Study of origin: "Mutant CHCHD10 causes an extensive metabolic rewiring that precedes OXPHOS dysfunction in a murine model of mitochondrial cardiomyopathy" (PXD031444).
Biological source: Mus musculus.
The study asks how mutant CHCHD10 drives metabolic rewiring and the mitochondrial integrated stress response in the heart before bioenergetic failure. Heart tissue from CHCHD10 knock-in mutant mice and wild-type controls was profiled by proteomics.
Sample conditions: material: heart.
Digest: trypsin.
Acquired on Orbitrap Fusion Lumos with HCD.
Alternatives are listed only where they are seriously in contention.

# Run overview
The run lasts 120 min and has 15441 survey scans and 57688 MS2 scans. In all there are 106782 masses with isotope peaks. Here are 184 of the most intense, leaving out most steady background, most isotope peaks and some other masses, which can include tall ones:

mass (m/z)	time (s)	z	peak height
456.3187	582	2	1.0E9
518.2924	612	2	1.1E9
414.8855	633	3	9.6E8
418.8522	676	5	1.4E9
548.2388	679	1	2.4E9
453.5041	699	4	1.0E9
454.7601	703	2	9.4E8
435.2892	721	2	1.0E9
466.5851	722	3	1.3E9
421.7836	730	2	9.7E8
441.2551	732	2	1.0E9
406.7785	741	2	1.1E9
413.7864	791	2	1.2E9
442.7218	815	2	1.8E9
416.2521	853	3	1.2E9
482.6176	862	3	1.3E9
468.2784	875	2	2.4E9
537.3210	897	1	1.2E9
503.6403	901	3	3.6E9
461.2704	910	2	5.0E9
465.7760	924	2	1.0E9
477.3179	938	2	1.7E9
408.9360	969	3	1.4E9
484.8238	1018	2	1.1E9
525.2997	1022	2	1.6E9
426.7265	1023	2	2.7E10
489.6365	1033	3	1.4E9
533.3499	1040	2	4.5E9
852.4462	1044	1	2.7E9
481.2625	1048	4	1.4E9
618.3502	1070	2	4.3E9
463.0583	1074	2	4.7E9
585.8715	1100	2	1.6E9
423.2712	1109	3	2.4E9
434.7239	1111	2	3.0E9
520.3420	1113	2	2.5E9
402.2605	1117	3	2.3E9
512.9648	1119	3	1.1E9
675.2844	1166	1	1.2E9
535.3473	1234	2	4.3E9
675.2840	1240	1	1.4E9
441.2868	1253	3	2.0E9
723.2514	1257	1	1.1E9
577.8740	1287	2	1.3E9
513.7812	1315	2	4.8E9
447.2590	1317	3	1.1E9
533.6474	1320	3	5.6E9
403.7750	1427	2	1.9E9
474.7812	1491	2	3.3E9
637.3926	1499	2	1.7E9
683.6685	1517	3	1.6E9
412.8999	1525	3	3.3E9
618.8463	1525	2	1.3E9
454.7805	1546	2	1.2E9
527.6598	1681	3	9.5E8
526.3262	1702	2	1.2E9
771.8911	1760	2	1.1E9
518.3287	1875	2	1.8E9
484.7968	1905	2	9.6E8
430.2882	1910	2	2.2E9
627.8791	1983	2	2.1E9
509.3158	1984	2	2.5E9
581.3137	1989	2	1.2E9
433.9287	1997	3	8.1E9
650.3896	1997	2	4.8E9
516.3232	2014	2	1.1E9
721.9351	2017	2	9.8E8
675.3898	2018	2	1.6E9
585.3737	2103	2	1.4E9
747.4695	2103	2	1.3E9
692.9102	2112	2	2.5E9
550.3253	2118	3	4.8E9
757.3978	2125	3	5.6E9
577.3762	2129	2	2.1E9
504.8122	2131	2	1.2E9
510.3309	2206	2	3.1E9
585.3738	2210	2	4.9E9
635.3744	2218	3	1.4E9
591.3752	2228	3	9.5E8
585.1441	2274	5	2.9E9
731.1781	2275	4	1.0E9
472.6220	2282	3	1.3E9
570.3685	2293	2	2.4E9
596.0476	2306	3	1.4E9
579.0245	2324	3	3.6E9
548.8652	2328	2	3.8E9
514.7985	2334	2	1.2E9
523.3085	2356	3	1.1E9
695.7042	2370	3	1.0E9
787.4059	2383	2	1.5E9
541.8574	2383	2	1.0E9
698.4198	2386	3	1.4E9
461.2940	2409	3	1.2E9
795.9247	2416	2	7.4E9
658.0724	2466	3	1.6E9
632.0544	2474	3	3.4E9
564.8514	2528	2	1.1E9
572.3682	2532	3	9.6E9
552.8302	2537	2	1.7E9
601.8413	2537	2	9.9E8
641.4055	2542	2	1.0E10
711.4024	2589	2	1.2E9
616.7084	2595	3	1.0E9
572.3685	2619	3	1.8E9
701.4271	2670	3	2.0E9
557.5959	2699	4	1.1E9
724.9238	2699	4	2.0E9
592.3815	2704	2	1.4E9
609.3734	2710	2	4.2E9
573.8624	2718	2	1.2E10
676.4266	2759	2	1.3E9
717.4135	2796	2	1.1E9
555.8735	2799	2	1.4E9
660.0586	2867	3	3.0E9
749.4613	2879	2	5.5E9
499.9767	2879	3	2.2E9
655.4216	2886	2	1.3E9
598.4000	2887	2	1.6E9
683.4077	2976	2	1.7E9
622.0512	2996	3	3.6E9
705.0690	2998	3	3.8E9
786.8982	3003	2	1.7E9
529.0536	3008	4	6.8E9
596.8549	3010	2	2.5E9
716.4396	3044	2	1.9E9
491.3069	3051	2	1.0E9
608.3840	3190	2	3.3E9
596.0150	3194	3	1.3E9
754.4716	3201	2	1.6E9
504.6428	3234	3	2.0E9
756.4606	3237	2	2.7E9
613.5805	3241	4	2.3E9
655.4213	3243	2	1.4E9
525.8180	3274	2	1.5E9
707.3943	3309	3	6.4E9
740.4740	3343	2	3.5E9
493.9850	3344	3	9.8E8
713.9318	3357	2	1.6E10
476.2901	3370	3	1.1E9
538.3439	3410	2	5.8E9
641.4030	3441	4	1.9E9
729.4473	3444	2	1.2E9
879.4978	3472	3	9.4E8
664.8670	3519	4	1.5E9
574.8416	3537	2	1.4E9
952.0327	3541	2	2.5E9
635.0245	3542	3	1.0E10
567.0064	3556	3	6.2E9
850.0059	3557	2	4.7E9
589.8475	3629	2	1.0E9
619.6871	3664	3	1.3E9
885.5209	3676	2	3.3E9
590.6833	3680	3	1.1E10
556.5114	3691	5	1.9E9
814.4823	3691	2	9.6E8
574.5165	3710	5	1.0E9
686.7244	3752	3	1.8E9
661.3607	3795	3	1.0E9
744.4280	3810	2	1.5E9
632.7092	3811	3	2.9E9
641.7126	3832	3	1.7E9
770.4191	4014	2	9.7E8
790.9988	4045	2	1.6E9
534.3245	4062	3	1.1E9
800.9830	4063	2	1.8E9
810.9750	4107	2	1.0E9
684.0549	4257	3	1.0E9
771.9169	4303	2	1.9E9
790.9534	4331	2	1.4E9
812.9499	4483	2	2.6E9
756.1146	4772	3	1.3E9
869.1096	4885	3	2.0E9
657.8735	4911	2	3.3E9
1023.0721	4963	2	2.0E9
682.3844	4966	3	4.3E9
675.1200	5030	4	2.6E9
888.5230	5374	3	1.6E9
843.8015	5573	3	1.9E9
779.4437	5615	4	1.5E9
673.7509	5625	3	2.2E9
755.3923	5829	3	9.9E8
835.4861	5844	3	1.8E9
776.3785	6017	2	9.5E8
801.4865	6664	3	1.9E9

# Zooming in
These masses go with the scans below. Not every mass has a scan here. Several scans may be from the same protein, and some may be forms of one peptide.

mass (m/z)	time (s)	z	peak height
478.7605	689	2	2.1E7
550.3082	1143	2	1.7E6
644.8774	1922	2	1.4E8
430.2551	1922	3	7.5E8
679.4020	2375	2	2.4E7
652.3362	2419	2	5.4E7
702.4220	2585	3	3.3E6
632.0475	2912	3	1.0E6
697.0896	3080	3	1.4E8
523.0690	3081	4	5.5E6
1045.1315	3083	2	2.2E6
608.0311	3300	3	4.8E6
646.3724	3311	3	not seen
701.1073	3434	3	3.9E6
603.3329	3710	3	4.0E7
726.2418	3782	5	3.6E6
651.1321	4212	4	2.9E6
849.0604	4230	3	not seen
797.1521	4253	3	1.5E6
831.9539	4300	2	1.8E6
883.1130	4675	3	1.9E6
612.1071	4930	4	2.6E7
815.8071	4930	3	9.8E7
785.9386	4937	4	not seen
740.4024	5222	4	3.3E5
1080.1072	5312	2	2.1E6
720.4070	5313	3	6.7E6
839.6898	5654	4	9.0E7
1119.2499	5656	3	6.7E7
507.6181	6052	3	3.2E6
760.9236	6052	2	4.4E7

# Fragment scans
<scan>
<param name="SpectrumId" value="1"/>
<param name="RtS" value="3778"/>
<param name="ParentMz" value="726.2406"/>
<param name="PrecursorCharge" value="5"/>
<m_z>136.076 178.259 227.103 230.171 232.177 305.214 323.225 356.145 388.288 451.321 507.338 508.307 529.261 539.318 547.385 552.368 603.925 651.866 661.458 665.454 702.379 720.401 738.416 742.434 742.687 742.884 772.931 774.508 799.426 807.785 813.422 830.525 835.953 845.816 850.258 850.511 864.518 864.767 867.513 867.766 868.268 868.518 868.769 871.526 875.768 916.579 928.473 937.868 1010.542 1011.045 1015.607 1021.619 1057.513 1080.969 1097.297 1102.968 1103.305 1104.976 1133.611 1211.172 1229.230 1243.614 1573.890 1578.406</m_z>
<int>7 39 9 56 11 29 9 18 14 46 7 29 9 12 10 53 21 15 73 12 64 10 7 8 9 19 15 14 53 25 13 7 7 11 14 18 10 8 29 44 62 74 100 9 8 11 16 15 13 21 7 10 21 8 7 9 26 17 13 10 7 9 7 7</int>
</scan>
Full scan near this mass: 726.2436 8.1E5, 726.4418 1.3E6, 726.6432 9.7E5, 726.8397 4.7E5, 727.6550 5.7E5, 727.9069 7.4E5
First choice: (tmtpro)-YK(tmtpro)DGTELELK(tmtpro)ESDIK(tmtpro)PLK(tmtpro), 90%
Source protein: Delta(14)-sterol reductase LBR (Lbr, Q3U9G9)
Peak annotations:
136.076	imm. Y
305.214	intact tag
451.321	y1
508.307	b3 2+
547.385	y4 2+
603.925	y5 2+
651.866	b6 2+
661.458	y3
772.931	b8 2+
807.785	b13 3+
871.526	y15 3+
1015.607	b3
1211.172	b13 2+

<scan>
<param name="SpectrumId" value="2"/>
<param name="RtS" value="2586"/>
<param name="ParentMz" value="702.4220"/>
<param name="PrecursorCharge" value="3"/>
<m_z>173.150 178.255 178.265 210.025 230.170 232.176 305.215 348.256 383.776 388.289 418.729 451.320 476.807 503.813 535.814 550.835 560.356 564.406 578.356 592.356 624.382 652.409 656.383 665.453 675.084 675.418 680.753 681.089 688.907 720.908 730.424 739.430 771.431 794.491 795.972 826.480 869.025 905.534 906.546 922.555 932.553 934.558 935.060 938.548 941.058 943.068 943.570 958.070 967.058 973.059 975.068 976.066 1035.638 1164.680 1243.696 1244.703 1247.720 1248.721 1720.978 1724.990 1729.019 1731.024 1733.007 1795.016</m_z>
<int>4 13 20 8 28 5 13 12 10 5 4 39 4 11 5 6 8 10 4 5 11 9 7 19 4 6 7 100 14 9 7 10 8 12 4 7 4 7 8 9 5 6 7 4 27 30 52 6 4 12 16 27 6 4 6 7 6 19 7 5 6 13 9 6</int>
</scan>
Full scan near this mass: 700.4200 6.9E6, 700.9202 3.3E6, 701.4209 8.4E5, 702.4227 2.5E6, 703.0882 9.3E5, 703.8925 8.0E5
First choice: (tmtpro)-GK(tmtpro)M(ox)ELQETIK(tmtpro), 99%
Source protein: NADH dehydrogenase [ubiquinone] 1 alpha subcomplex subunit 6 (Ndufa6, Q9CQZ5)
Peak annotations:
305.215	intact tag
451.320	y1
535.814	b4 2+
564.406	y2
592.356	b5 2+
656.383	b6 2+
665.453	y3
681.089	parent-CH4SO 3+
720.908	b7 2+
771.431	b8 2+
794.491	y4
905.534	y5-NH3
906.546	y5-NH3 isotope
922.555	y5
1035.638	y6
1164.680	y7
1247.720	y8-CH4SO

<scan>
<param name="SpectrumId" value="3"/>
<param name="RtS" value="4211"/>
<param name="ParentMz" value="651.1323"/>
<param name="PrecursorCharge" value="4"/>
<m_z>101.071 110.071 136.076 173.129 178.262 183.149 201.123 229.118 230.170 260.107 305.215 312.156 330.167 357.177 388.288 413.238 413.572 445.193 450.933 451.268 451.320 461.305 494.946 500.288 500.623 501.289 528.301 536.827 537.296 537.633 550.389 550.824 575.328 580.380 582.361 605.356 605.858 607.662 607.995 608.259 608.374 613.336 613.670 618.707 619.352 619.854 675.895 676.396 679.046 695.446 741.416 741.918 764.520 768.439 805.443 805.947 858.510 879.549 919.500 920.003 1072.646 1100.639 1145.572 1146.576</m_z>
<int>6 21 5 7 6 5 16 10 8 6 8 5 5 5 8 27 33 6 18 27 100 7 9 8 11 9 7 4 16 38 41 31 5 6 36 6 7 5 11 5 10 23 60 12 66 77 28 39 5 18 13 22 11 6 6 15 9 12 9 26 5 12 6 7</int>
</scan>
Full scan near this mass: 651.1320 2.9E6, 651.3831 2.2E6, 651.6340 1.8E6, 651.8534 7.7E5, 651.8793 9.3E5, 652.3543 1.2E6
First choice: (tmtpro)-REVPNTVHLMQLDITVK(tmtpro), 99%
Source protein: NADH dehydrogenase [ubiquinone] 1 alpha subcomplex subunit 6 (Ndufa6, Q9CQZ5)
Peak annotations:
101.071	imm. Q
110.071	imm. H
173.129	internal TV-CO
201.123	internal TV
229.118	internal EV
260.107	internal MQ
305.215	intact tag
312.156	internal DIT-H2O
330.167	internal DIT
357.177	internal QLD
413.238	b8 3+
413.572	b8 3+ isotope
450.933	b9 3+
451.268	internal TVHL
451.320	y1
501.289	b6 2+
537.296	b11 3+
550.389	y2
550.824	b7 2+
613.336	b13 3+
619.352	b8 2+
619.854	b8 2+ isotope
675.895	b9 2+
676.396	b9 2+ isotope
741.416	b10 2+
741.918	b10 2+ isotope
764.520	y4
805.443	b11 2+
879.549	y5
919.500	b13 2+
1072.646	a7
1100.639	b7

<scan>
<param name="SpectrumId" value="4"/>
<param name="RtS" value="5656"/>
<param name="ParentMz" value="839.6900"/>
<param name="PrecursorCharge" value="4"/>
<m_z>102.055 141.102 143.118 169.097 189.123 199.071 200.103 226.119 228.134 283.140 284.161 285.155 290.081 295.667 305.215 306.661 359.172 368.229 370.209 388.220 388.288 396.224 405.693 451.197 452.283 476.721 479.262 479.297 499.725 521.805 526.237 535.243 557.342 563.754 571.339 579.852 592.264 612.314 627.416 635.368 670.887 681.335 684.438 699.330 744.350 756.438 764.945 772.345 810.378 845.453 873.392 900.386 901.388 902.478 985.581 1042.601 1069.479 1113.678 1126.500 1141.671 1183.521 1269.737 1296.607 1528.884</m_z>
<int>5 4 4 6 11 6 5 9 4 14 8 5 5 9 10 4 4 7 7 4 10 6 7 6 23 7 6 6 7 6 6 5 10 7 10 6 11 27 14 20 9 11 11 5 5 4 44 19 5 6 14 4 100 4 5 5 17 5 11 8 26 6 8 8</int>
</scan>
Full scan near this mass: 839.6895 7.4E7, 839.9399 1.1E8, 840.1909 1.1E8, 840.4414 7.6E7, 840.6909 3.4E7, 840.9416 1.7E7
First choice: (tmtpro)-FC(cam)C(cam)EPAGGLTSLTEPPK(tmtpro)GPGFGVQAGL, 99%
Source protein: NADH dehydrogenase [ubiquinone] flavoprotein 2, mitochondrial (Ndufv2, Q9D6J6)
Peak annotations:
102.055	imm. E
141.102	internal PA-CO
169.097	internal PA
189.123	y2
200.103	internal QA
226.119	internal PAG
228.134	internal VQ
283.140	internal PAGG
285.155	internal GVQ
290.081	internal C(cam)E
305.215	intact tag
359.172	internal GPGF
370.209	y4-H2O
388.220	y4
396.224	internal PAGGL
452.283	b1
612.314	b2
627.416	internal PPK(tmtpro)
684.438	internal PPK(tmtpro)G
744.350	a3
756.438	y13-NH3 2+
764.945	y13 2+
772.345	b3
845.453	y9
873.392	a4
901.388	b4
902.478	y10
1069.479	b6
1126.500	b7
1183.521	b8
1296.607	b9
1528.884	y13

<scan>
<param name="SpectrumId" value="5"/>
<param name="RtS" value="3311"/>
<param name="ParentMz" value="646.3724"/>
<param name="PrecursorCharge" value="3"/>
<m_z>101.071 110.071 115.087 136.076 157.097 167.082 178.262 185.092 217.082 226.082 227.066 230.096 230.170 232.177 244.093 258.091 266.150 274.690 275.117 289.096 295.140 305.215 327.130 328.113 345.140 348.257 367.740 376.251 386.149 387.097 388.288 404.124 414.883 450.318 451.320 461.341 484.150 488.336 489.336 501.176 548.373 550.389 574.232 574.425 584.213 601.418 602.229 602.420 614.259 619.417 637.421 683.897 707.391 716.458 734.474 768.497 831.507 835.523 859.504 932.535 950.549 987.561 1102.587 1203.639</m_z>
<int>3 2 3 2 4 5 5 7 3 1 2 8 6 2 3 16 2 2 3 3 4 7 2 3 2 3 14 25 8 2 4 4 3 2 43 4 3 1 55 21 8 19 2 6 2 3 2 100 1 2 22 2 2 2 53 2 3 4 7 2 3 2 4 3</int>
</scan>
First choice: (tmtpro)-AILPC(cam)QDTPSVK(tmtpro), 99%
Source protein: Leukotriene A-4 hydrolase (Lta4h, P24527)
Peak annotations:
101.071	imm. Q
157.097	internal PS-CO
167.082	internal PS-H2O
185.092	internal PS
217.082	internal DT
230.096	internal PC(cam)-CO
244.093	internal QD
258.091	internal PC(cam)
289.096	internal C(cam)Q
305.215	intact tag
327.130	internal QDT-H2O
345.140	internal QDT
348.257	a1
367.740	y4 2+
376.251	b1
386.149	internal PC(cam)Q
404.124	internal C(cam)QD
451.320	y1
461.341	a2
489.336	b2
501.176	internal PC(cam)QD
550.389	y2
574.425	a3
602.420	b3
637.421	y3
716.458	y4-H2O
734.474	y4
831.507	a5
835.523	y5
859.504	b5
932.535	y6-H2O
950.549	y6
987.561	b6
1102.587	b7
1203.639	b8

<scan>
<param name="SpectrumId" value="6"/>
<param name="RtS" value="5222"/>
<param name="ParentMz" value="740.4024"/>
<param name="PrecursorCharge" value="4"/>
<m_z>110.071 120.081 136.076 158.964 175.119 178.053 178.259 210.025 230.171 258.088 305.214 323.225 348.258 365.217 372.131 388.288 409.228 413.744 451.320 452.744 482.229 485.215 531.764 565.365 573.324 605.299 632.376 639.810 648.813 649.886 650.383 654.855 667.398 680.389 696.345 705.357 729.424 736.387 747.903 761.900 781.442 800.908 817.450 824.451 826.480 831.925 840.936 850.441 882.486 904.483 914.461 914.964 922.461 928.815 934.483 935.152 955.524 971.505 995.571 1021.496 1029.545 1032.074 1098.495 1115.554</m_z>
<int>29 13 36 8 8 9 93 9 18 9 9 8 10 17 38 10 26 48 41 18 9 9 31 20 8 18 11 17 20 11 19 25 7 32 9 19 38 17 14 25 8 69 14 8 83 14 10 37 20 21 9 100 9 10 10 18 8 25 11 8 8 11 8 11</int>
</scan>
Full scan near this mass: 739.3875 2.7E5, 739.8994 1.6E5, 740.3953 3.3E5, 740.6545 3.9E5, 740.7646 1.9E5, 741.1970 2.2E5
First choice: (tmtpro)-GRWPGSSLYYEVEILSHDNK(tmtpro), 90%
Source protein: Delta(14)-sterol reductase LBR (Lbr, Q3U9G9)
Peak annotations:
110.071	imm. H
136.076	imm. Y
305.214	intact tag
409.228	y4 2+
451.320	y1
452.744	y5 2+
565.365	y2
573.324	b8 2+
654.855	b9 2+
680.389	y3
736.387	b10 2+
800.908	b11 2+
817.450	y4
850.441	b12 2+
904.483	y5
914.964	b13 2+
971.505	b14 2+
Another precursor seems to contribute: (tmtpro)-HGGEDYVFSLLTGYC(cam)EPPTGVSLR, 4+, precursor 740.37. Ions: y1 175.119, y6 632.376, y7 729.424, y8 826.480, y9 955.524, y10 1115.554

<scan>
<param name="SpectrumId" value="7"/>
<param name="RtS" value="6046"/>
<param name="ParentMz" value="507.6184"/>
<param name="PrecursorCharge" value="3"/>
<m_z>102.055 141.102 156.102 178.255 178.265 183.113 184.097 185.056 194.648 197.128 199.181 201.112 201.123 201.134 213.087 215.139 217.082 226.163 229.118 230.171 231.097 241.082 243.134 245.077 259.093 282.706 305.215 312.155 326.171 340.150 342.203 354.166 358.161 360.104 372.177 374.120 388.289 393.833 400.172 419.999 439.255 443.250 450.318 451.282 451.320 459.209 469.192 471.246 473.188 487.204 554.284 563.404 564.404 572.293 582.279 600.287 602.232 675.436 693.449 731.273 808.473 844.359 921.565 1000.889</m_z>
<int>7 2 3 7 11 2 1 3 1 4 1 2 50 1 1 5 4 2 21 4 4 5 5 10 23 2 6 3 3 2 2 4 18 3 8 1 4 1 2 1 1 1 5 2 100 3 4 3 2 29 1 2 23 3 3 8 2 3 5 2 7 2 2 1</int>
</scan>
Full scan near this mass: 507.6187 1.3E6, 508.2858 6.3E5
First choice: DIEEIIDELK(tmtpro), 99%
Source protein: NADH dehydrogenase [ubiquinone] flavoprotein 2, mitochondrial (Ndufv2, Q9D6J6)
Peak annotations:
102.055	imm. E
201.123	a2
215.139	internal IE-CO
217.082	internal DE-CO
226.163	y1 2+
229.118	b2
231.097	internal EE-CO
241.082	internal EE-H2O
243.134	internal IE
245.077	internal DE
259.093	internal EE
282.706	y2 2+
305.215	intact tag
340.150	b3-H2O
342.203	internal IID
354.166	internal IEE-H2O
358.161	b3
372.177	internal IEE
451.320	y1
459.209	a4
469.192	b4-H2O
471.246	internal EIID
487.204	b4
564.404	y2
572.293	a5
582.279	b5-H2O
600.287	b5
675.436	y3-H2O
693.449	y3
808.473	y4
921.565	y5

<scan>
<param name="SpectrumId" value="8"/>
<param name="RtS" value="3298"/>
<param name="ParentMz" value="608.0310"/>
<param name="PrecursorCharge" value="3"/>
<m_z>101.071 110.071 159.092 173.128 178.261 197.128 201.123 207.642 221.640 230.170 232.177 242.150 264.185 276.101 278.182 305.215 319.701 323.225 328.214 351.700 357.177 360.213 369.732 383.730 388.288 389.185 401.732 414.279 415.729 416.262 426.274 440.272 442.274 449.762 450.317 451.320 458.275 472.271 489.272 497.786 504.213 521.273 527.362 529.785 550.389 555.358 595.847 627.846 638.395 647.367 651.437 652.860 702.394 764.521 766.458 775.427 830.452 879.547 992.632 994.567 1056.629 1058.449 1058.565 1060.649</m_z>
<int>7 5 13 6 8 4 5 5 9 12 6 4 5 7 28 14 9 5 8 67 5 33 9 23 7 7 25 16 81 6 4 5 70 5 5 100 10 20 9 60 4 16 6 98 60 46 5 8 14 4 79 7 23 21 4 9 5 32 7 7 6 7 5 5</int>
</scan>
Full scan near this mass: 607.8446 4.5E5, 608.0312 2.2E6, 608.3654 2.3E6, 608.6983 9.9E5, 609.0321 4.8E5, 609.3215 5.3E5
Against scan 3, this peptide measures about 779.43 Da lighter. Shared peaks include scan 3's y1, y2, y4 and y5. Moved by the same mass, divided by the ion's charge: scan 3's b10 2+ to 351.700 (b3 2+ here), b11 2+ to 415.729 (b4 2+ here), b13 2+ to 529.785 (b6 2+ here).
First choice: (tmtpro)-HLM(ox)QLDITVK(tmtpro), 99%
Source protein: NADH dehydrogenase [ubiquinone] 1 alpha subcomplex subunit 6 (Ndufa6, Q9CQZ5)
Peak annotations:
101.071	imm. Q
110.071	imm. H
173.128	internal TV-CO
201.123	internal TV
221.640	b1 2+
242.150	internal QL
276.101	internal M(ox)Q
278.182	b2 2+
305.215	intact tag
351.700	b3 2+
357.177	internal QLD
389.185	internal LM(ox)Q
414.279	a1
415.729	b4 2+
442.274	b1
451.320	y1
472.271	b5 2+
504.213	internal M(ox)QLD
521.273	b6-NH3 2+
527.362	a2
529.785	b6 2+
550.389	y2
555.358	b2
627.846	b8-H2O 2+
638.395	b3-CH4SO
651.437	y3
702.394	b3
764.521	y4
766.458	b4-CH4SO
830.452	b4
879.547	y5
992.632	y6
994.567	b6-CH4SO
1058.565	b6

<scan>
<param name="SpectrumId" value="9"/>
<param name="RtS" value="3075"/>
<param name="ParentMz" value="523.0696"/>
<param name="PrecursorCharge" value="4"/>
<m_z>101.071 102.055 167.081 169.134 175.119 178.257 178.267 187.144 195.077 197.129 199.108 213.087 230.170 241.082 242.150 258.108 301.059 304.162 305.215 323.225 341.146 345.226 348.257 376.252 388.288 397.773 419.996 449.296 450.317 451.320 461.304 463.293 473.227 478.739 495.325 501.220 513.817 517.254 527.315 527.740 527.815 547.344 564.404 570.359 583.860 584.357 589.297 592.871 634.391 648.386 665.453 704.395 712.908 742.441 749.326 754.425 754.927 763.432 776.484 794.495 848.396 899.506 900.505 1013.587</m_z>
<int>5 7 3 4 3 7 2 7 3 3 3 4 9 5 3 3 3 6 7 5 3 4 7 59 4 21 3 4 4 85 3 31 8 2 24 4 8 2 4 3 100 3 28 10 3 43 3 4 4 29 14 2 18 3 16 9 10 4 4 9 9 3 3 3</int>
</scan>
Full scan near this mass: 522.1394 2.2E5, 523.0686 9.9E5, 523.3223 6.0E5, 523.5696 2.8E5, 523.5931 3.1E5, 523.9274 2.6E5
Compared with scan 2, this peptide measures about 15.99 Da lighter. Shared peaks include that scan's y1, y2, y3 and y4. Moved by the same mass, divided by the ion's charge: scan 2's b4 2+ to 527.815, b5 2+ to 584.357, b6 2+ to 648.386, b7 2+ to 712.908, b8 2+ to 763.432.
First choice: (tmtpro)-GK(tmtpro)MELQETIK(tmtpro), 99%
Source protein: NADH dehydrogenase [ubiquinone] 1 alpha subcomplex subunit 6 (Ndufa6, Q9CQZ5)
Peak annotations:
101.071	imm. Q
102.055	imm. E
242.150	internal LQ
258.108	internal QE
305.215	intact tag
397.773	b2 2+
451.320	y1
463.293	b3 2+
527.815	b4 2+
564.404	y2
584.357	b5 2+
648.386	b6 2+
665.453	y3
704.395	b7-NH3 2+
712.908	b7 2+
754.425	b8-H2O 2+
754.927	b8-H2O 2+ isotope
763.432	b8 2+
776.484	y4-H2O
794.495	y4

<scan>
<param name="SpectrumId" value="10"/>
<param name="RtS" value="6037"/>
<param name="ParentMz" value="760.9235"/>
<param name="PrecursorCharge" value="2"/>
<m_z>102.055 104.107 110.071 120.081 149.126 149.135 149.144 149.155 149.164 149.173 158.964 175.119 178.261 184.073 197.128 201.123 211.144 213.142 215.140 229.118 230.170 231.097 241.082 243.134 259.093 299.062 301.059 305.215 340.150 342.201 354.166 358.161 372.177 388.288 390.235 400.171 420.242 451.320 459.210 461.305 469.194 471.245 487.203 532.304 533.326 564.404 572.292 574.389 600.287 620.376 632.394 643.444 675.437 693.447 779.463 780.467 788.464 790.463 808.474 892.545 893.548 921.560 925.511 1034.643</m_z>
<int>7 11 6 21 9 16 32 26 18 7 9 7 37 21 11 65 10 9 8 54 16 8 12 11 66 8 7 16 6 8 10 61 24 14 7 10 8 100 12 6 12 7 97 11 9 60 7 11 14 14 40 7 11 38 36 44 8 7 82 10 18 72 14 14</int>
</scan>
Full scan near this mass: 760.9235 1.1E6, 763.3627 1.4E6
The same neutral mass as scan 7, at another charge and at about the same time. The peaks in common include scan 7's b3, b4, b5, y1, y2, y3, y4 and y5.
First choice: DIEEIIDELK(tmtpro), 99%
Source protein: NADH dehydrogenase [ubiquinone] flavoprotein 2, mitochondrial (Ndufv2, Q9D6J6)
Peak annotations:
102.055	imm. E
201.123	a2
215.140	internal IE-CO
229.118	b2
231.097	internal EE-CO
241.082	internal EE-H2O
243.134	internal IE
259.093	internal EE
305.215	intact tag
340.150	b3-H2O
342.201	internal IID
354.166	internal IEE-H2O
358.161	b3
372.177	internal IEE
451.320	y1
459.210	a4
469.194	b4-H2O
471.245	internal EIID
487.203	b4
564.404	y2
572.292	a5
600.287	b5
675.437	y3-H2O
693.447	y3
790.463	y4-H2O
808.474	y4
921.560	y5
1034.643	y6

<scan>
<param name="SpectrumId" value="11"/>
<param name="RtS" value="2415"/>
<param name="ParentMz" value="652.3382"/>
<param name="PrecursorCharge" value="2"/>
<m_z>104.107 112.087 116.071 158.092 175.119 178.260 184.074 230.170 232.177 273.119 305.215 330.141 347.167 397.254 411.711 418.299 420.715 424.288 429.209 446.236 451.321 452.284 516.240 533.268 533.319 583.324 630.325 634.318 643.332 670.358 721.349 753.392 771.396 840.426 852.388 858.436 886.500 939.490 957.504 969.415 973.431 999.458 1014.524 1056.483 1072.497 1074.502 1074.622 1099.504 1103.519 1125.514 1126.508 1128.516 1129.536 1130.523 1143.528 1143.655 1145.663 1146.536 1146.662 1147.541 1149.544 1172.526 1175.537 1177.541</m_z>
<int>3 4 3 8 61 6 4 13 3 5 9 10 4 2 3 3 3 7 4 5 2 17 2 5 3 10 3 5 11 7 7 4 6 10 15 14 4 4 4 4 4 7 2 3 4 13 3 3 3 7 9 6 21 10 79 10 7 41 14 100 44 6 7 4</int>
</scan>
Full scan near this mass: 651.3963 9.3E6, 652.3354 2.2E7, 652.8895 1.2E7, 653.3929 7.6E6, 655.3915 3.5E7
First choice: (tmtpro)-FMSTSVGDR, 99%
Source protein: Immunoglobulin kappa chain variable 6-17 (Igkv6-17, P01633)
Peak annotations:
112.087	imm. R-NH3
158.092	y1-NH3
175.119	y1
273.119	y2-NH3
305.215	intact tag
330.141	y3-NH3
347.167	y3
424.288	a1
429.209	y4-NH3
446.236	y4
452.284	b1
516.240	y5-NH3
533.268	y5
583.324	b2
634.318	y6
643.332	parent-H2O 2+
670.358	b3
721.349	y7
753.392	b4-H2O
771.396	b4
840.426	b5-H2O
852.388	y8
858.436	b5
939.490	b6-H2O
957.504	b6
1014.524	b7

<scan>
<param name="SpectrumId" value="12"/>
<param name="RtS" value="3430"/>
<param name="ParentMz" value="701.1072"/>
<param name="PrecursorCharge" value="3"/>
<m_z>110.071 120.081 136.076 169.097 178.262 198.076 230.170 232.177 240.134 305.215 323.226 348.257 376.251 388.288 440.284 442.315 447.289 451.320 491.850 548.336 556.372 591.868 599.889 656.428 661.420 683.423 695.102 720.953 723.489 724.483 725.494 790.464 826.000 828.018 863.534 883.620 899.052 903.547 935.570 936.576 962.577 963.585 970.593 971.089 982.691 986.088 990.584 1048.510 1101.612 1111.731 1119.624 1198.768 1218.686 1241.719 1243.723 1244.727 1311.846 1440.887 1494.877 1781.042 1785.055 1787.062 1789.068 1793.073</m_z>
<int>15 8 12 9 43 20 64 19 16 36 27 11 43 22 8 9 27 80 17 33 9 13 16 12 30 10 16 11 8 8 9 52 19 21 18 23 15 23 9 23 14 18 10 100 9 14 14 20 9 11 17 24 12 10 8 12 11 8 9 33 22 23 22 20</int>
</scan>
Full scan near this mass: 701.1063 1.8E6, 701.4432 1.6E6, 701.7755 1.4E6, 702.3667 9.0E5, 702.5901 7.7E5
First choice: (tmtpro)-AATLELSEVK(tmtpro)K(tmtpro), 99%
Source protein: Golgin subfamily A member 3 (Golga3, P55937)
Peak annotations:
305.215	intact tag
348.257	a1
376.251	b1
442.315	y2 2+
447.289	b2
451.320	y1
491.850	y3 2+
548.336	b3
556.372	y4 2+
599.889	y5 2+
656.428	y6 2+
661.420	b4
695.102	parent-H2O 3+
720.953	y7 2+
790.464	b5
826.000	b10 2+
828.018	y9 2+
863.534	y10 2+
883.620	y2
903.547	b6
982.691	y3
990.584	b7
1101.612	b8-H2O
1111.731	y4
1119.624	b8
1198.768	y5
1218.686	b9
1311.846	y6
1440.887	y7

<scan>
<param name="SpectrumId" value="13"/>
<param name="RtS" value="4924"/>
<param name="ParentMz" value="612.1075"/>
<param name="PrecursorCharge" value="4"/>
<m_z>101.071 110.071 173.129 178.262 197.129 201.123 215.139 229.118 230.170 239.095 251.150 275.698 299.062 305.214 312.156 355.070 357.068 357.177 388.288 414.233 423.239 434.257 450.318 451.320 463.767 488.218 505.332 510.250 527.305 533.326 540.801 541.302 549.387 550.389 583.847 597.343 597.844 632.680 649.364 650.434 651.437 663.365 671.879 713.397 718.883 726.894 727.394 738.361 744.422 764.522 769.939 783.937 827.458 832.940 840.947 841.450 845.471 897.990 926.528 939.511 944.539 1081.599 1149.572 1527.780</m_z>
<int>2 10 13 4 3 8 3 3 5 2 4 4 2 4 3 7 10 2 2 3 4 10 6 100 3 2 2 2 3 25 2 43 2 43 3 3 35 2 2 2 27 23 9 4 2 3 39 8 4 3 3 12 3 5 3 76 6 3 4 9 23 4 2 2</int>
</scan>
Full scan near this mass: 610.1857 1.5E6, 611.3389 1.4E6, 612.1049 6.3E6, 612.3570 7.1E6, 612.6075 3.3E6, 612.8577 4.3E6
Compared with scan 3, the neutral mass is about 156.10 Da lighter. Shared peaks include scan 3's y1, y2 and y4. Moved by the same mass, divided by the ion's charge: that scan's b7 to 944.539 (b6 here), b8 2+ to 541.302 (b7 2+ here), b9 2+ to 597.844 (b8 2+ here), b10 2+ to 663.365 (b9 2+ here), b11 2+ to 727.394 (b10 2+ here).
First choice: (tmtpro)-EVPNTVHLMQLDITVK(tmtpro), 99%
Source protein: NADH dehydrogenase [ubiquinone] 1 alpha subcomplex subunit 6 (Ndufa6, Q9CQZ5)
Peak annotations:
101.071	imm. Q
110.071	imm. H
173.129	internal TV-CO
197.129	internal VP
201.123	internal TV
215.139	internal IT
229.118	internal LD
251.150	internal HL
275.698	y2 2+
305.214	intact tag
357.177	internal QLD
434.257	b1
451.320	y1
488.218	internal MQLD
505.332	a2
510.250	internal HLMQ
533.326	b2
541.302	b7 2+
550.389	y2
597.844	b8 2+
651.437	y3
663.365	b9 2+
718.883	b10-NH3 2+
727.394	b10 2+
744.422	b4
764.522	y4
783.937	b11 2+
827.458	b5-H2O
832.940	b12-NH3 2+
841.450	b12 2+
845.471	b5
897.990	b13 2+
926.528	b6-H2O
939.511	b14-H2O 2+
944.539	b6
1081.599	b7

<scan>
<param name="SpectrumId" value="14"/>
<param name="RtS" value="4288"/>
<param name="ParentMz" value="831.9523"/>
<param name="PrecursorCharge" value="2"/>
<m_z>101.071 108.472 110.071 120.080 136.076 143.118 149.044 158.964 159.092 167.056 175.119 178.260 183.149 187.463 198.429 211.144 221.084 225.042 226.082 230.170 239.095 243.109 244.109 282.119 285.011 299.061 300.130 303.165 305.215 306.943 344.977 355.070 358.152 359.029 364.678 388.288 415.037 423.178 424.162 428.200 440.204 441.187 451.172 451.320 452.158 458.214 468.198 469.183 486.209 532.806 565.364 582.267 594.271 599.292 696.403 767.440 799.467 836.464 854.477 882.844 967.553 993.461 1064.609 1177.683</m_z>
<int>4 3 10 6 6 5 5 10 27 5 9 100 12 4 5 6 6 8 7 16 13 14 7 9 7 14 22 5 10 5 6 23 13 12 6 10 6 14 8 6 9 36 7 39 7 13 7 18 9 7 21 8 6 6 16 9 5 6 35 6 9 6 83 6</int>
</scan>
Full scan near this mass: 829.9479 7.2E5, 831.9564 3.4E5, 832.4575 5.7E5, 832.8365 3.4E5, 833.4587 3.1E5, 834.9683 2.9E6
First choice: QNGWLPISAMNK(tmtpro), 99%
Source protein: NADH dehydrogenase [ubiquinone] flavoprotein 2, mitochondrial (Ndufv2, Q9D6J6)
Peak annotations:
101.071	a1
159.092	imm. W
183.149	internal LP-CO
211.144	internal LP
226.082	b2-NH3
243.109	b2
244.109	internal GW
282.119	b3-H2O
300.130	b3
305.215	intact tag
358.152	internal NGW
451.320	y1
458.214	a4
468.198	b4-H2O
469.183	b4-NH3
486.209	b4
532.806	y7 2+
565.364	y2
582.267	b5-NH3
599.292	b5
696.403	y3
767.440	y4
836.464	y5-H2O
854.477	y5
967.553	y6
1064.609	y7
1177.683	y8

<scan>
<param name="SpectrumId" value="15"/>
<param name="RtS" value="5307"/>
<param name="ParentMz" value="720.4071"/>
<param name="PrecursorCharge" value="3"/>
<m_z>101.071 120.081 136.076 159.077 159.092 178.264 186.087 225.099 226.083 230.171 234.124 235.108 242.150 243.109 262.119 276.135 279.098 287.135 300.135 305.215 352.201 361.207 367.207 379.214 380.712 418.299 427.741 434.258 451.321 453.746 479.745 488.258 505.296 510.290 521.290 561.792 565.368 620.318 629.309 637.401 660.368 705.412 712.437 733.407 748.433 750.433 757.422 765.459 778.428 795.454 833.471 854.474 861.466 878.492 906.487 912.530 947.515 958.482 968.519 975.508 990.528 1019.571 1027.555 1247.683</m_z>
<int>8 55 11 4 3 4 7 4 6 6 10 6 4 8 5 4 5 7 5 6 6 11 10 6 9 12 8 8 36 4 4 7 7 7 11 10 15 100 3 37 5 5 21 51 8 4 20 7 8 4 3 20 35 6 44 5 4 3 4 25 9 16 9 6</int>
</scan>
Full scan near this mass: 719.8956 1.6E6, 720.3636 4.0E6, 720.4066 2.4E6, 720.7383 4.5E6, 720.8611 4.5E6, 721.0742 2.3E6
First choice: (tmtpro)-SEVTGQLIDFQWK(tmtpro), 99%
Source protein: COMM domain-containing protein 6 (Commd6, Q3V4B5)
Peak annotations:
101.071	imm. Q
120.081	imm. F
159.092	imm. W
287.135	internal TGQ
305.215	intact tag
451.321	y1
521.290	b2
637.401	y2
748.433	y3-NH3
750.433	a5
765.459	y3
778.428	b5
878.492	a6
906.487	b6
912.530	y4
1019.571	b7
1027.555	y5
1247.683	b9
Another precursor seems to contribute: (tmtpro)-IFFYDAENPPGSEVLR, 3+, precursor 720.04. Ions: b2 565.368, y6 660.368, b3 712.437, y7 757.422, y8 854.474, y9 968.519, b5 990.528

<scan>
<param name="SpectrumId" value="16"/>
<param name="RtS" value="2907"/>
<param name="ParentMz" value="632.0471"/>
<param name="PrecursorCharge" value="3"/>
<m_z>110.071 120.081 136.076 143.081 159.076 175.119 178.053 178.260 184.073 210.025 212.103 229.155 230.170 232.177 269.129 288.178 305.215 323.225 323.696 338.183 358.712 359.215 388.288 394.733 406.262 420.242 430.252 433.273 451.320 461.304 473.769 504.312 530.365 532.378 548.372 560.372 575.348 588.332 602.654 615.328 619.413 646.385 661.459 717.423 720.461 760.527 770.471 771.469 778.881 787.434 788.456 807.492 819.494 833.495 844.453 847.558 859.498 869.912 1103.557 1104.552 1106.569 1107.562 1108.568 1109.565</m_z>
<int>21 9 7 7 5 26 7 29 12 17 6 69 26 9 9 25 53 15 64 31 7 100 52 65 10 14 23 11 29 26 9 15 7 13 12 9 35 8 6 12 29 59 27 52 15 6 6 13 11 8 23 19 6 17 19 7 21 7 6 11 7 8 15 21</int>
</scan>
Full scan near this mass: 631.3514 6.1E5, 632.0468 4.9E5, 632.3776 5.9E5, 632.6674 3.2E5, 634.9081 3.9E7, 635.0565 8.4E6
First choice: (tmtpro)-QAAAAAASTSVK(tmtpro)PI, 99%
Source protein: NADH dehydrogenase [ubiquinone] 1 alpha subcomplex subunit 6 (Ndufa6, Q9CQZ5)
Peak annotations:
229.155	y2
305.215	intact tag
433.273	b1
504.312	b2
575.348	b3
619.413	internal SVK(tmtpro)
646.385	b4
661.459	y3
717.423	b5
720.461	internal TSVK(tmtpro)
760.527	y4
788.456	b6
833.495	b12 2+
847.558	y5
859.498	b7

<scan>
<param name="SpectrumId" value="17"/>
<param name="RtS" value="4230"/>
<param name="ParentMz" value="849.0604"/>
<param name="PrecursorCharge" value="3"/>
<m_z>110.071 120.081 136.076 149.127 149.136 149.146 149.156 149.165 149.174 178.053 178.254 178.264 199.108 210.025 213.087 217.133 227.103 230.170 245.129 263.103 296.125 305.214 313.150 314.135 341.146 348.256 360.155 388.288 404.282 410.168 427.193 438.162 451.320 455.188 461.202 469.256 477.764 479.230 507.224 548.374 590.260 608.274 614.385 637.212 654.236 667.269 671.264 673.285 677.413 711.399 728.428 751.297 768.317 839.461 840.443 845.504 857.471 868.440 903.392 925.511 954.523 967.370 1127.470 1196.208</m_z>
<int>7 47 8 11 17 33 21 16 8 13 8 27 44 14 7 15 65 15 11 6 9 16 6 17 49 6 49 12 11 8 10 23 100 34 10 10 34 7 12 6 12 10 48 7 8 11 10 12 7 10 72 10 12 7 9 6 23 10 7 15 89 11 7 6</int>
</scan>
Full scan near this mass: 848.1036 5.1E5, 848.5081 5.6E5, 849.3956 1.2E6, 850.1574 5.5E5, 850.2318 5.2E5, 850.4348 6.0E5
First choice: DTPENNPDTPFDFTPENYK(tmtpro), 90%
Source protein: NADH dehydrogenase [ubiquinone] flavoprotein 2, mitochondrial (Ndufv2, Q9D6J6)
Peak annotations:
120.081	imm. F
136.076	imm. Y
199.108	internal TP
213.087	internal PD
217.133	internal PF-CO
227.103	internal PE
245.129	internal PF
263.103	internal FD
296.125	b3-H2O
305.214	intact tag
314.135	b3
341.146	internal PEN
360.155	internal PFD
451.320	y1
455.188	internal PENN
461.202	internal DTPF
469.256	y5-NH3 2+
477.764	y5 2+
507.224	internal PFDF
608.274	internal PFDFT
614.385	y2
654.236	b6-NH3
667.269	internal PENNPD
671.264	b6
673.285	internal PDTPFD
711.399	y3-NH3
728.428	y3
751.297	b7-NH3
768.317	b7
839.461	y4-H2O
840.443	y4-NH3
857.471	y4
954.523	y5
967.370	b9-NH3

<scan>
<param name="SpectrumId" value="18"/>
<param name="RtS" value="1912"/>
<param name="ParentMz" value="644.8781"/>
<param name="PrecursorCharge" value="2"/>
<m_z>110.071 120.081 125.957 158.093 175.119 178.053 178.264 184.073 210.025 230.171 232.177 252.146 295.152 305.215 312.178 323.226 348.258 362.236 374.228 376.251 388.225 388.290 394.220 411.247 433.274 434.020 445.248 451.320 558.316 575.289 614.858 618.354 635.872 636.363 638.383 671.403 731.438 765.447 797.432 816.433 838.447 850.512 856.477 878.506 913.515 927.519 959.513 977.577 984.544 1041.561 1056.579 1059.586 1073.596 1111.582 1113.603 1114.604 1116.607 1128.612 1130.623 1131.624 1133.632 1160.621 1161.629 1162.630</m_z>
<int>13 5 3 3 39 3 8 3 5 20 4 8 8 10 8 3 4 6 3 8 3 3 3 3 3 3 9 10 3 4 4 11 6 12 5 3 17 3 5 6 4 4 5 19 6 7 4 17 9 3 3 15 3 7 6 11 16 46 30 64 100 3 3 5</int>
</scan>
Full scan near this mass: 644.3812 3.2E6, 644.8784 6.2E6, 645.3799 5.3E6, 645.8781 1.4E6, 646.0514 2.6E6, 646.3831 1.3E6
First choice: (tmtpro)-GAGGALFVHR, 99%
Source protein: NADH dehydrogenase [ubiquinone] flavoprotein 2, mitochondrial (Ndufv2, Q9D6J6)
Peak annotations:
110.071	imm. H
120.081	imm. F
158.093	y1-NH3
175.119	y1
295.152	y2-NH3
305.215	intact tag
312.178	y2
362.236	b1
394.220	y3-NH3
411.247	y3
433.274	b2
558.316	y4
618.354	b5
635.872	parent-H2O 2+
636.363	parent-NH3 2+
671.403	y5
731.438	b6
850.512	a7
856.477	y8
878.506	b7
927.519	y9
977.577	b8

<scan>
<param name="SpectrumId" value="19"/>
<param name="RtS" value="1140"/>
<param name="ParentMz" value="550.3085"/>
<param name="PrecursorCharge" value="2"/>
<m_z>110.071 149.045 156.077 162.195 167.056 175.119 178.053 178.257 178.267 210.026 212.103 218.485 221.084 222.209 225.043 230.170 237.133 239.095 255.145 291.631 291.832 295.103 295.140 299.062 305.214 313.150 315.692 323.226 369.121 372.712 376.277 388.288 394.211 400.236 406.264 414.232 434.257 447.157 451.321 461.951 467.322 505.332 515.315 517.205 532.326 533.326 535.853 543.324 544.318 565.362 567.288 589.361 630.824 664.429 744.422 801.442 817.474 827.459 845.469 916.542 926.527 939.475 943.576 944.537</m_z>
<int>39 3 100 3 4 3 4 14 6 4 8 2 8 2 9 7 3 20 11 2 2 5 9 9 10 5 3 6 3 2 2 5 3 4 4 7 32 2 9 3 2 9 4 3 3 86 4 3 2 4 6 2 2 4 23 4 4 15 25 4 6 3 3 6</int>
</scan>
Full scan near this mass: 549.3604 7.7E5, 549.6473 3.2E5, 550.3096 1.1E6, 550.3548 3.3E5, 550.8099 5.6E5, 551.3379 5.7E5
Relative to scan 13, the neutral mass is about 1345.80 Da lighter. The peaks in common include that scan's b1, b2, b4, b5 and b6.
First choice: (tmtpro)-EVPNTVH, 95%
Source protein: NADH dehydrogenase [ubiquinone] 1 alpha subcomplex subunit 6 (Ndufa6, Q9CQZ5)
Peak annotations:
110.071	imm. H
156.077	y1
212.103	internal PN
237.133	y2-H2O
255.145	y2
295.140	internal PNT-H2O
305.214	intact tag
313.150	internal PNT
406.264	a1
434.257	b1
505.332	a2
515.315	b2-H2O
533.326	b2
567.288	y5
744.422	b4
817.474	a5
827.459	b5-H2O
845.469	b5
916.542	a6
926.527	b6-H2O
944.537	b6

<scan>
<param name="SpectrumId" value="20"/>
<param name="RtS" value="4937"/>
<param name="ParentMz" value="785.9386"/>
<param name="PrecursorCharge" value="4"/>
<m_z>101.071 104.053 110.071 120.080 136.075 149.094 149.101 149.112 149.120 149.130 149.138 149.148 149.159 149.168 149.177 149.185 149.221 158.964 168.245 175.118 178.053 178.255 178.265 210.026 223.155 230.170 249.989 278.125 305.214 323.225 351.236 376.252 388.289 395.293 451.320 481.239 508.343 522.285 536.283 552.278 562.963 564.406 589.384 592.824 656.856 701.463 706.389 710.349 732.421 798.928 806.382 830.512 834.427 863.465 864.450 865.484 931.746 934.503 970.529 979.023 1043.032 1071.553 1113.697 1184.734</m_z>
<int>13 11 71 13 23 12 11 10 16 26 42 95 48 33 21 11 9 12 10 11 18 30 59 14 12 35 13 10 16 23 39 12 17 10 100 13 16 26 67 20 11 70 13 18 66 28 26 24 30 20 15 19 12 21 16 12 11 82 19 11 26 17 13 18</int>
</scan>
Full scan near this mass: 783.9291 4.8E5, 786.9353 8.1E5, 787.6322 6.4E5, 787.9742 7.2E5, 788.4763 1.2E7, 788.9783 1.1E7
First choice: (tmtpro)-LQGEMAHIQVGQMTQAGLLEHLK(tmtpro), 99%
Source protein: Golgin subfamily A member 3 (Golga3, P55937)
Peak annotations:
101.071	imm. Q
104.053	imm. M
110.071	imm. H
305.214	intact tag
351.236	y3 2+
451.320	y1
536.283	b7 2+
564.406	y2
592.824	b8 2+
656.856	b9 2+
701.463	y3
706.389	b10 2+
732.421	b4
798.928	b12 2+
830.512	y4
863.465	b5
864.450	b13 2+
865.484	y13 2+
934.503	b6
970.529	y15-NH3 2+
1043.032	b17 2+
1071.553	b7
1113.697	y7
1184.734	y8

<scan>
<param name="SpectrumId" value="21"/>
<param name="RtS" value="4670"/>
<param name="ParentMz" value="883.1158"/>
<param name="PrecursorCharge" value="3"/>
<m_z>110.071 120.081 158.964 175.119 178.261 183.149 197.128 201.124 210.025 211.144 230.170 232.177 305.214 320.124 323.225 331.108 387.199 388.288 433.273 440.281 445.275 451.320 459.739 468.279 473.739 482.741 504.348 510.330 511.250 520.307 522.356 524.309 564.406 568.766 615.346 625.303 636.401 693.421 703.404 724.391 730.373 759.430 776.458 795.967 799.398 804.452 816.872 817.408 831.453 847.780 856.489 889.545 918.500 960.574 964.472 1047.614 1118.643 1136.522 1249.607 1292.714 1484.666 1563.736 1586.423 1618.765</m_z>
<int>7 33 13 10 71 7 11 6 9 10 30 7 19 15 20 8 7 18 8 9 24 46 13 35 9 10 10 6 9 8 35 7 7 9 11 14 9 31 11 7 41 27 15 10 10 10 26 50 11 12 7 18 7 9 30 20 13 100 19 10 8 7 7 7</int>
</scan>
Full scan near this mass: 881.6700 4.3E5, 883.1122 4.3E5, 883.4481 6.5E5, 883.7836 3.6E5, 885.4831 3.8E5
First choice: not identified

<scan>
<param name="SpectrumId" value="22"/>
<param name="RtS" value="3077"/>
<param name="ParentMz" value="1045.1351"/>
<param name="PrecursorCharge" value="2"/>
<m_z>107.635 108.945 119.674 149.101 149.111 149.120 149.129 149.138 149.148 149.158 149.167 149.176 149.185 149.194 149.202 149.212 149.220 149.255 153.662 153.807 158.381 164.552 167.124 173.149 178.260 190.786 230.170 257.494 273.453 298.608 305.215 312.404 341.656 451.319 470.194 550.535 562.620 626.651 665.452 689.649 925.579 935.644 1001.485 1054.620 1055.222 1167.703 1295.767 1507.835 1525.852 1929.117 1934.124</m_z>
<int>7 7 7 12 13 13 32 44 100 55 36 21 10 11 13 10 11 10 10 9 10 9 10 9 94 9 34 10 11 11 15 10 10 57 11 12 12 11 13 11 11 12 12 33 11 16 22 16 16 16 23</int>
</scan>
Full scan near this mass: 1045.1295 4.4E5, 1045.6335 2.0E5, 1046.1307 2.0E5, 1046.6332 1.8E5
First choice: (tmtpro)-GK(tmtpro)MELQETIK(tmtpro), 99%
Source protein: NADH dehydrogenase [ubiquinone] 1 alpha subcomplex subunit 6 (Ndufa6, Q9CQZ5)
Peak annotations:
305.215	intact tag
451.319	y1
665.452	y3
925.579	b3
1054.620	b4
1167.703	b5
1295.767	b6
1507.835	b8-H2O
1525.852	b8

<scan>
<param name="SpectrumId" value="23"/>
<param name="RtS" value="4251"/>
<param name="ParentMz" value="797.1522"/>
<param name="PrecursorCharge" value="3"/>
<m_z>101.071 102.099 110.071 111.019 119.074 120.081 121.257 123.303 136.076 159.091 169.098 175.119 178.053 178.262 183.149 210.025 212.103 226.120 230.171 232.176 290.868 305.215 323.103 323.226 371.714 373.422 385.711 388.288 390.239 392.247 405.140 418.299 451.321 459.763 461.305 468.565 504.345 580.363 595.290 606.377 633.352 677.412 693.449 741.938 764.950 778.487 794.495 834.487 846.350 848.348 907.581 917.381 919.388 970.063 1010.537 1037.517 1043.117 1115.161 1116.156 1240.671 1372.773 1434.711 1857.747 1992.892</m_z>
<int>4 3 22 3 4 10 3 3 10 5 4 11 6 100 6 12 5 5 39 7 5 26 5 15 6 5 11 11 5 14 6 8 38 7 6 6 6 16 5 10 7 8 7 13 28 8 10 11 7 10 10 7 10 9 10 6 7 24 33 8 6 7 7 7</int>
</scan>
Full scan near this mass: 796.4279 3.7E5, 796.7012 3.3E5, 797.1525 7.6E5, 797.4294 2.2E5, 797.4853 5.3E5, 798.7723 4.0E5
First choice: (tmtpro)-SLTLDTK(tmtpro)DLTIEK(tmtpro), 99%
Source protein: Leukotriene A-4 hydrolase (Lta4h, P24527)
Peak annotations:
305.215	intact tag
392.247	b1
451.321	y1
580.363	y2
606.377	b3
693.449	y3
741.938	b8 2+
778.487	y8 2+
794.495	y4
834.487	b5
907.581	y5
970.063	b12 2+

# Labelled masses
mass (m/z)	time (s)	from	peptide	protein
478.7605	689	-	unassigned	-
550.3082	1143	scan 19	(tmtpro)-EVPNTVH	Ndufa6
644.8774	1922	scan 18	(tmtpro)-GAGGALFVHR	Ndufv2
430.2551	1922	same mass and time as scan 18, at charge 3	(tmtpro)-GAGGALFVHR	Ndufv2
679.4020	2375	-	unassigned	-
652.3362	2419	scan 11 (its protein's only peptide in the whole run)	(tmtpro)-FMSTSVGDR	Igkv6-17 (rests on one peptide)
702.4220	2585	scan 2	(tmtpro)-GK(tmtpro)M(ox)ELQETIK(tmtpro)	Ndufa6
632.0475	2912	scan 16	(tmtpro)-QAAAAAASTSVK(tmtpro)PI	Ndufa6
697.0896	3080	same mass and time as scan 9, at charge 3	(tmtpro)-GK(tmtpro)MELQETIK(tmtpro)	Ndufa6
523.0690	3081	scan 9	(tmtpro)-GK(tmtpro)MELQETIK(tmtpro)	Ndufa6
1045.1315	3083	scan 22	(tmtpro)-GK(tmtpro)MELQETIK(tmtpro)	Ndufa6
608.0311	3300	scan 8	(tmtpro)-HLM(ox)QLDITVK(tmtpro)	Ndufa6
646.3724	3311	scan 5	(tmtpro)-AILPC(cam)QDTPSVK(tmtpro)	Lta4h
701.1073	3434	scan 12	(tmtpro)-AATLELSEVK(tmtpro)K(tmtpro)	Golga3
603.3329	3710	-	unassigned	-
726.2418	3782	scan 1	(tmtpro)-YK(tmtpro)DGTELELK(tmtpro)ESDIK(tmtpro)PLK(tmtpro)	Lbr
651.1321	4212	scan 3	(tmtpro)-REVPNTVHLMQLDITVK(tmtpro)	Ndufa6
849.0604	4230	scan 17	DTPENNPDTPFDFTPENYK(tmtpro)	Ndufv2
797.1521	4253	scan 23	(tmtpro)-SLTLDTK(tmtpro)DLTIEK(tmtpro)	Lta4h
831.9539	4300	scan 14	QNGWLPISAMNK(tmtpro)	Ndufv2
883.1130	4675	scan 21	unassigned	-
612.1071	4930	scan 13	(tmtpro)-EVPNTVHLMQLDITVK(tmtpro)	Ndufa6
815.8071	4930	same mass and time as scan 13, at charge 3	(tmtpro)-EVPNTVHLMQLDITVK(tmtpro)	Ndufa6
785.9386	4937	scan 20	(tmtpro)-LQGEMAHIQVGQMTQAGLLEHLK(tmtpro)	Golga3
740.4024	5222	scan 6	(tmtpro)-GRWPGSSLYYEVEILSHDNK(tmtpro)	Lbr
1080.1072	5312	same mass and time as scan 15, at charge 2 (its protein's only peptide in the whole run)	(tmtpro)-SEVTGQLIDFQWK(tmtpro)	Commd6 (rests on one peptide)
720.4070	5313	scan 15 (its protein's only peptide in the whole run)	(tmtpro)-SEVTGQLIDFQWK(tmtpro)	Commd6 (rests on one peptide)
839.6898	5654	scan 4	(tmtpro)-FC(cam)C(cam)EPAGGLTSLTEPPK(tmtpro)GPGFGVQAGL	Ndufv2
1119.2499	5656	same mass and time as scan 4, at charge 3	(tmtpro)-FC(cam)C(cam)EPAGGLTSLTEPPK(tmtpro)GPGFGVQAGL	Ndufv2
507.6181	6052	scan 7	DIEEIIDELK(tmtpro)	Ndufv2
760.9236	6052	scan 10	DIEEIIDELK(tmtpro)	Ndufv2

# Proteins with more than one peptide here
- Scans 1 and 6: 2 peptides of Delta(14)-sterol reductase LBR (Lbr, Q3U9G9). These scans cover residues 14-33 and 41-58 of its 626 residues.
- Scans 2, 3, 8, 9, 13, 16, 19 and 22: 6 peptides of NADH dehydrogenase [ubiquinone] 1 alpha subcomplex subunit 6 (Ndufa6, Q9CQZ5). These scans cover residues 10-23, 44-60 and 89-98 of its 131 residues.
- Scans 4, 7, 10, 14, 17 and 18: 5 peptides of NADH dehydrogenase [ubiquinone] flavoprotein 2, mitochondrial (Ndufv2, Q9D6J6). These scans cover residues 32-60, 88-99, 199-208 and 222-248 of its 248 residues.
- Scans 5 and 23: 2 peptides of Leukotriene A-4 hydrolase (Lta4h, P24527). These scans cover residues 52-64 and 143-154 of its 611 residues.
- Scans 12 and 20: 2 peptides of Golgin subfamily A member 3 (Golga3, P55937). These scans cover residues 588-610 and 1207-1217 of its 1487 residues.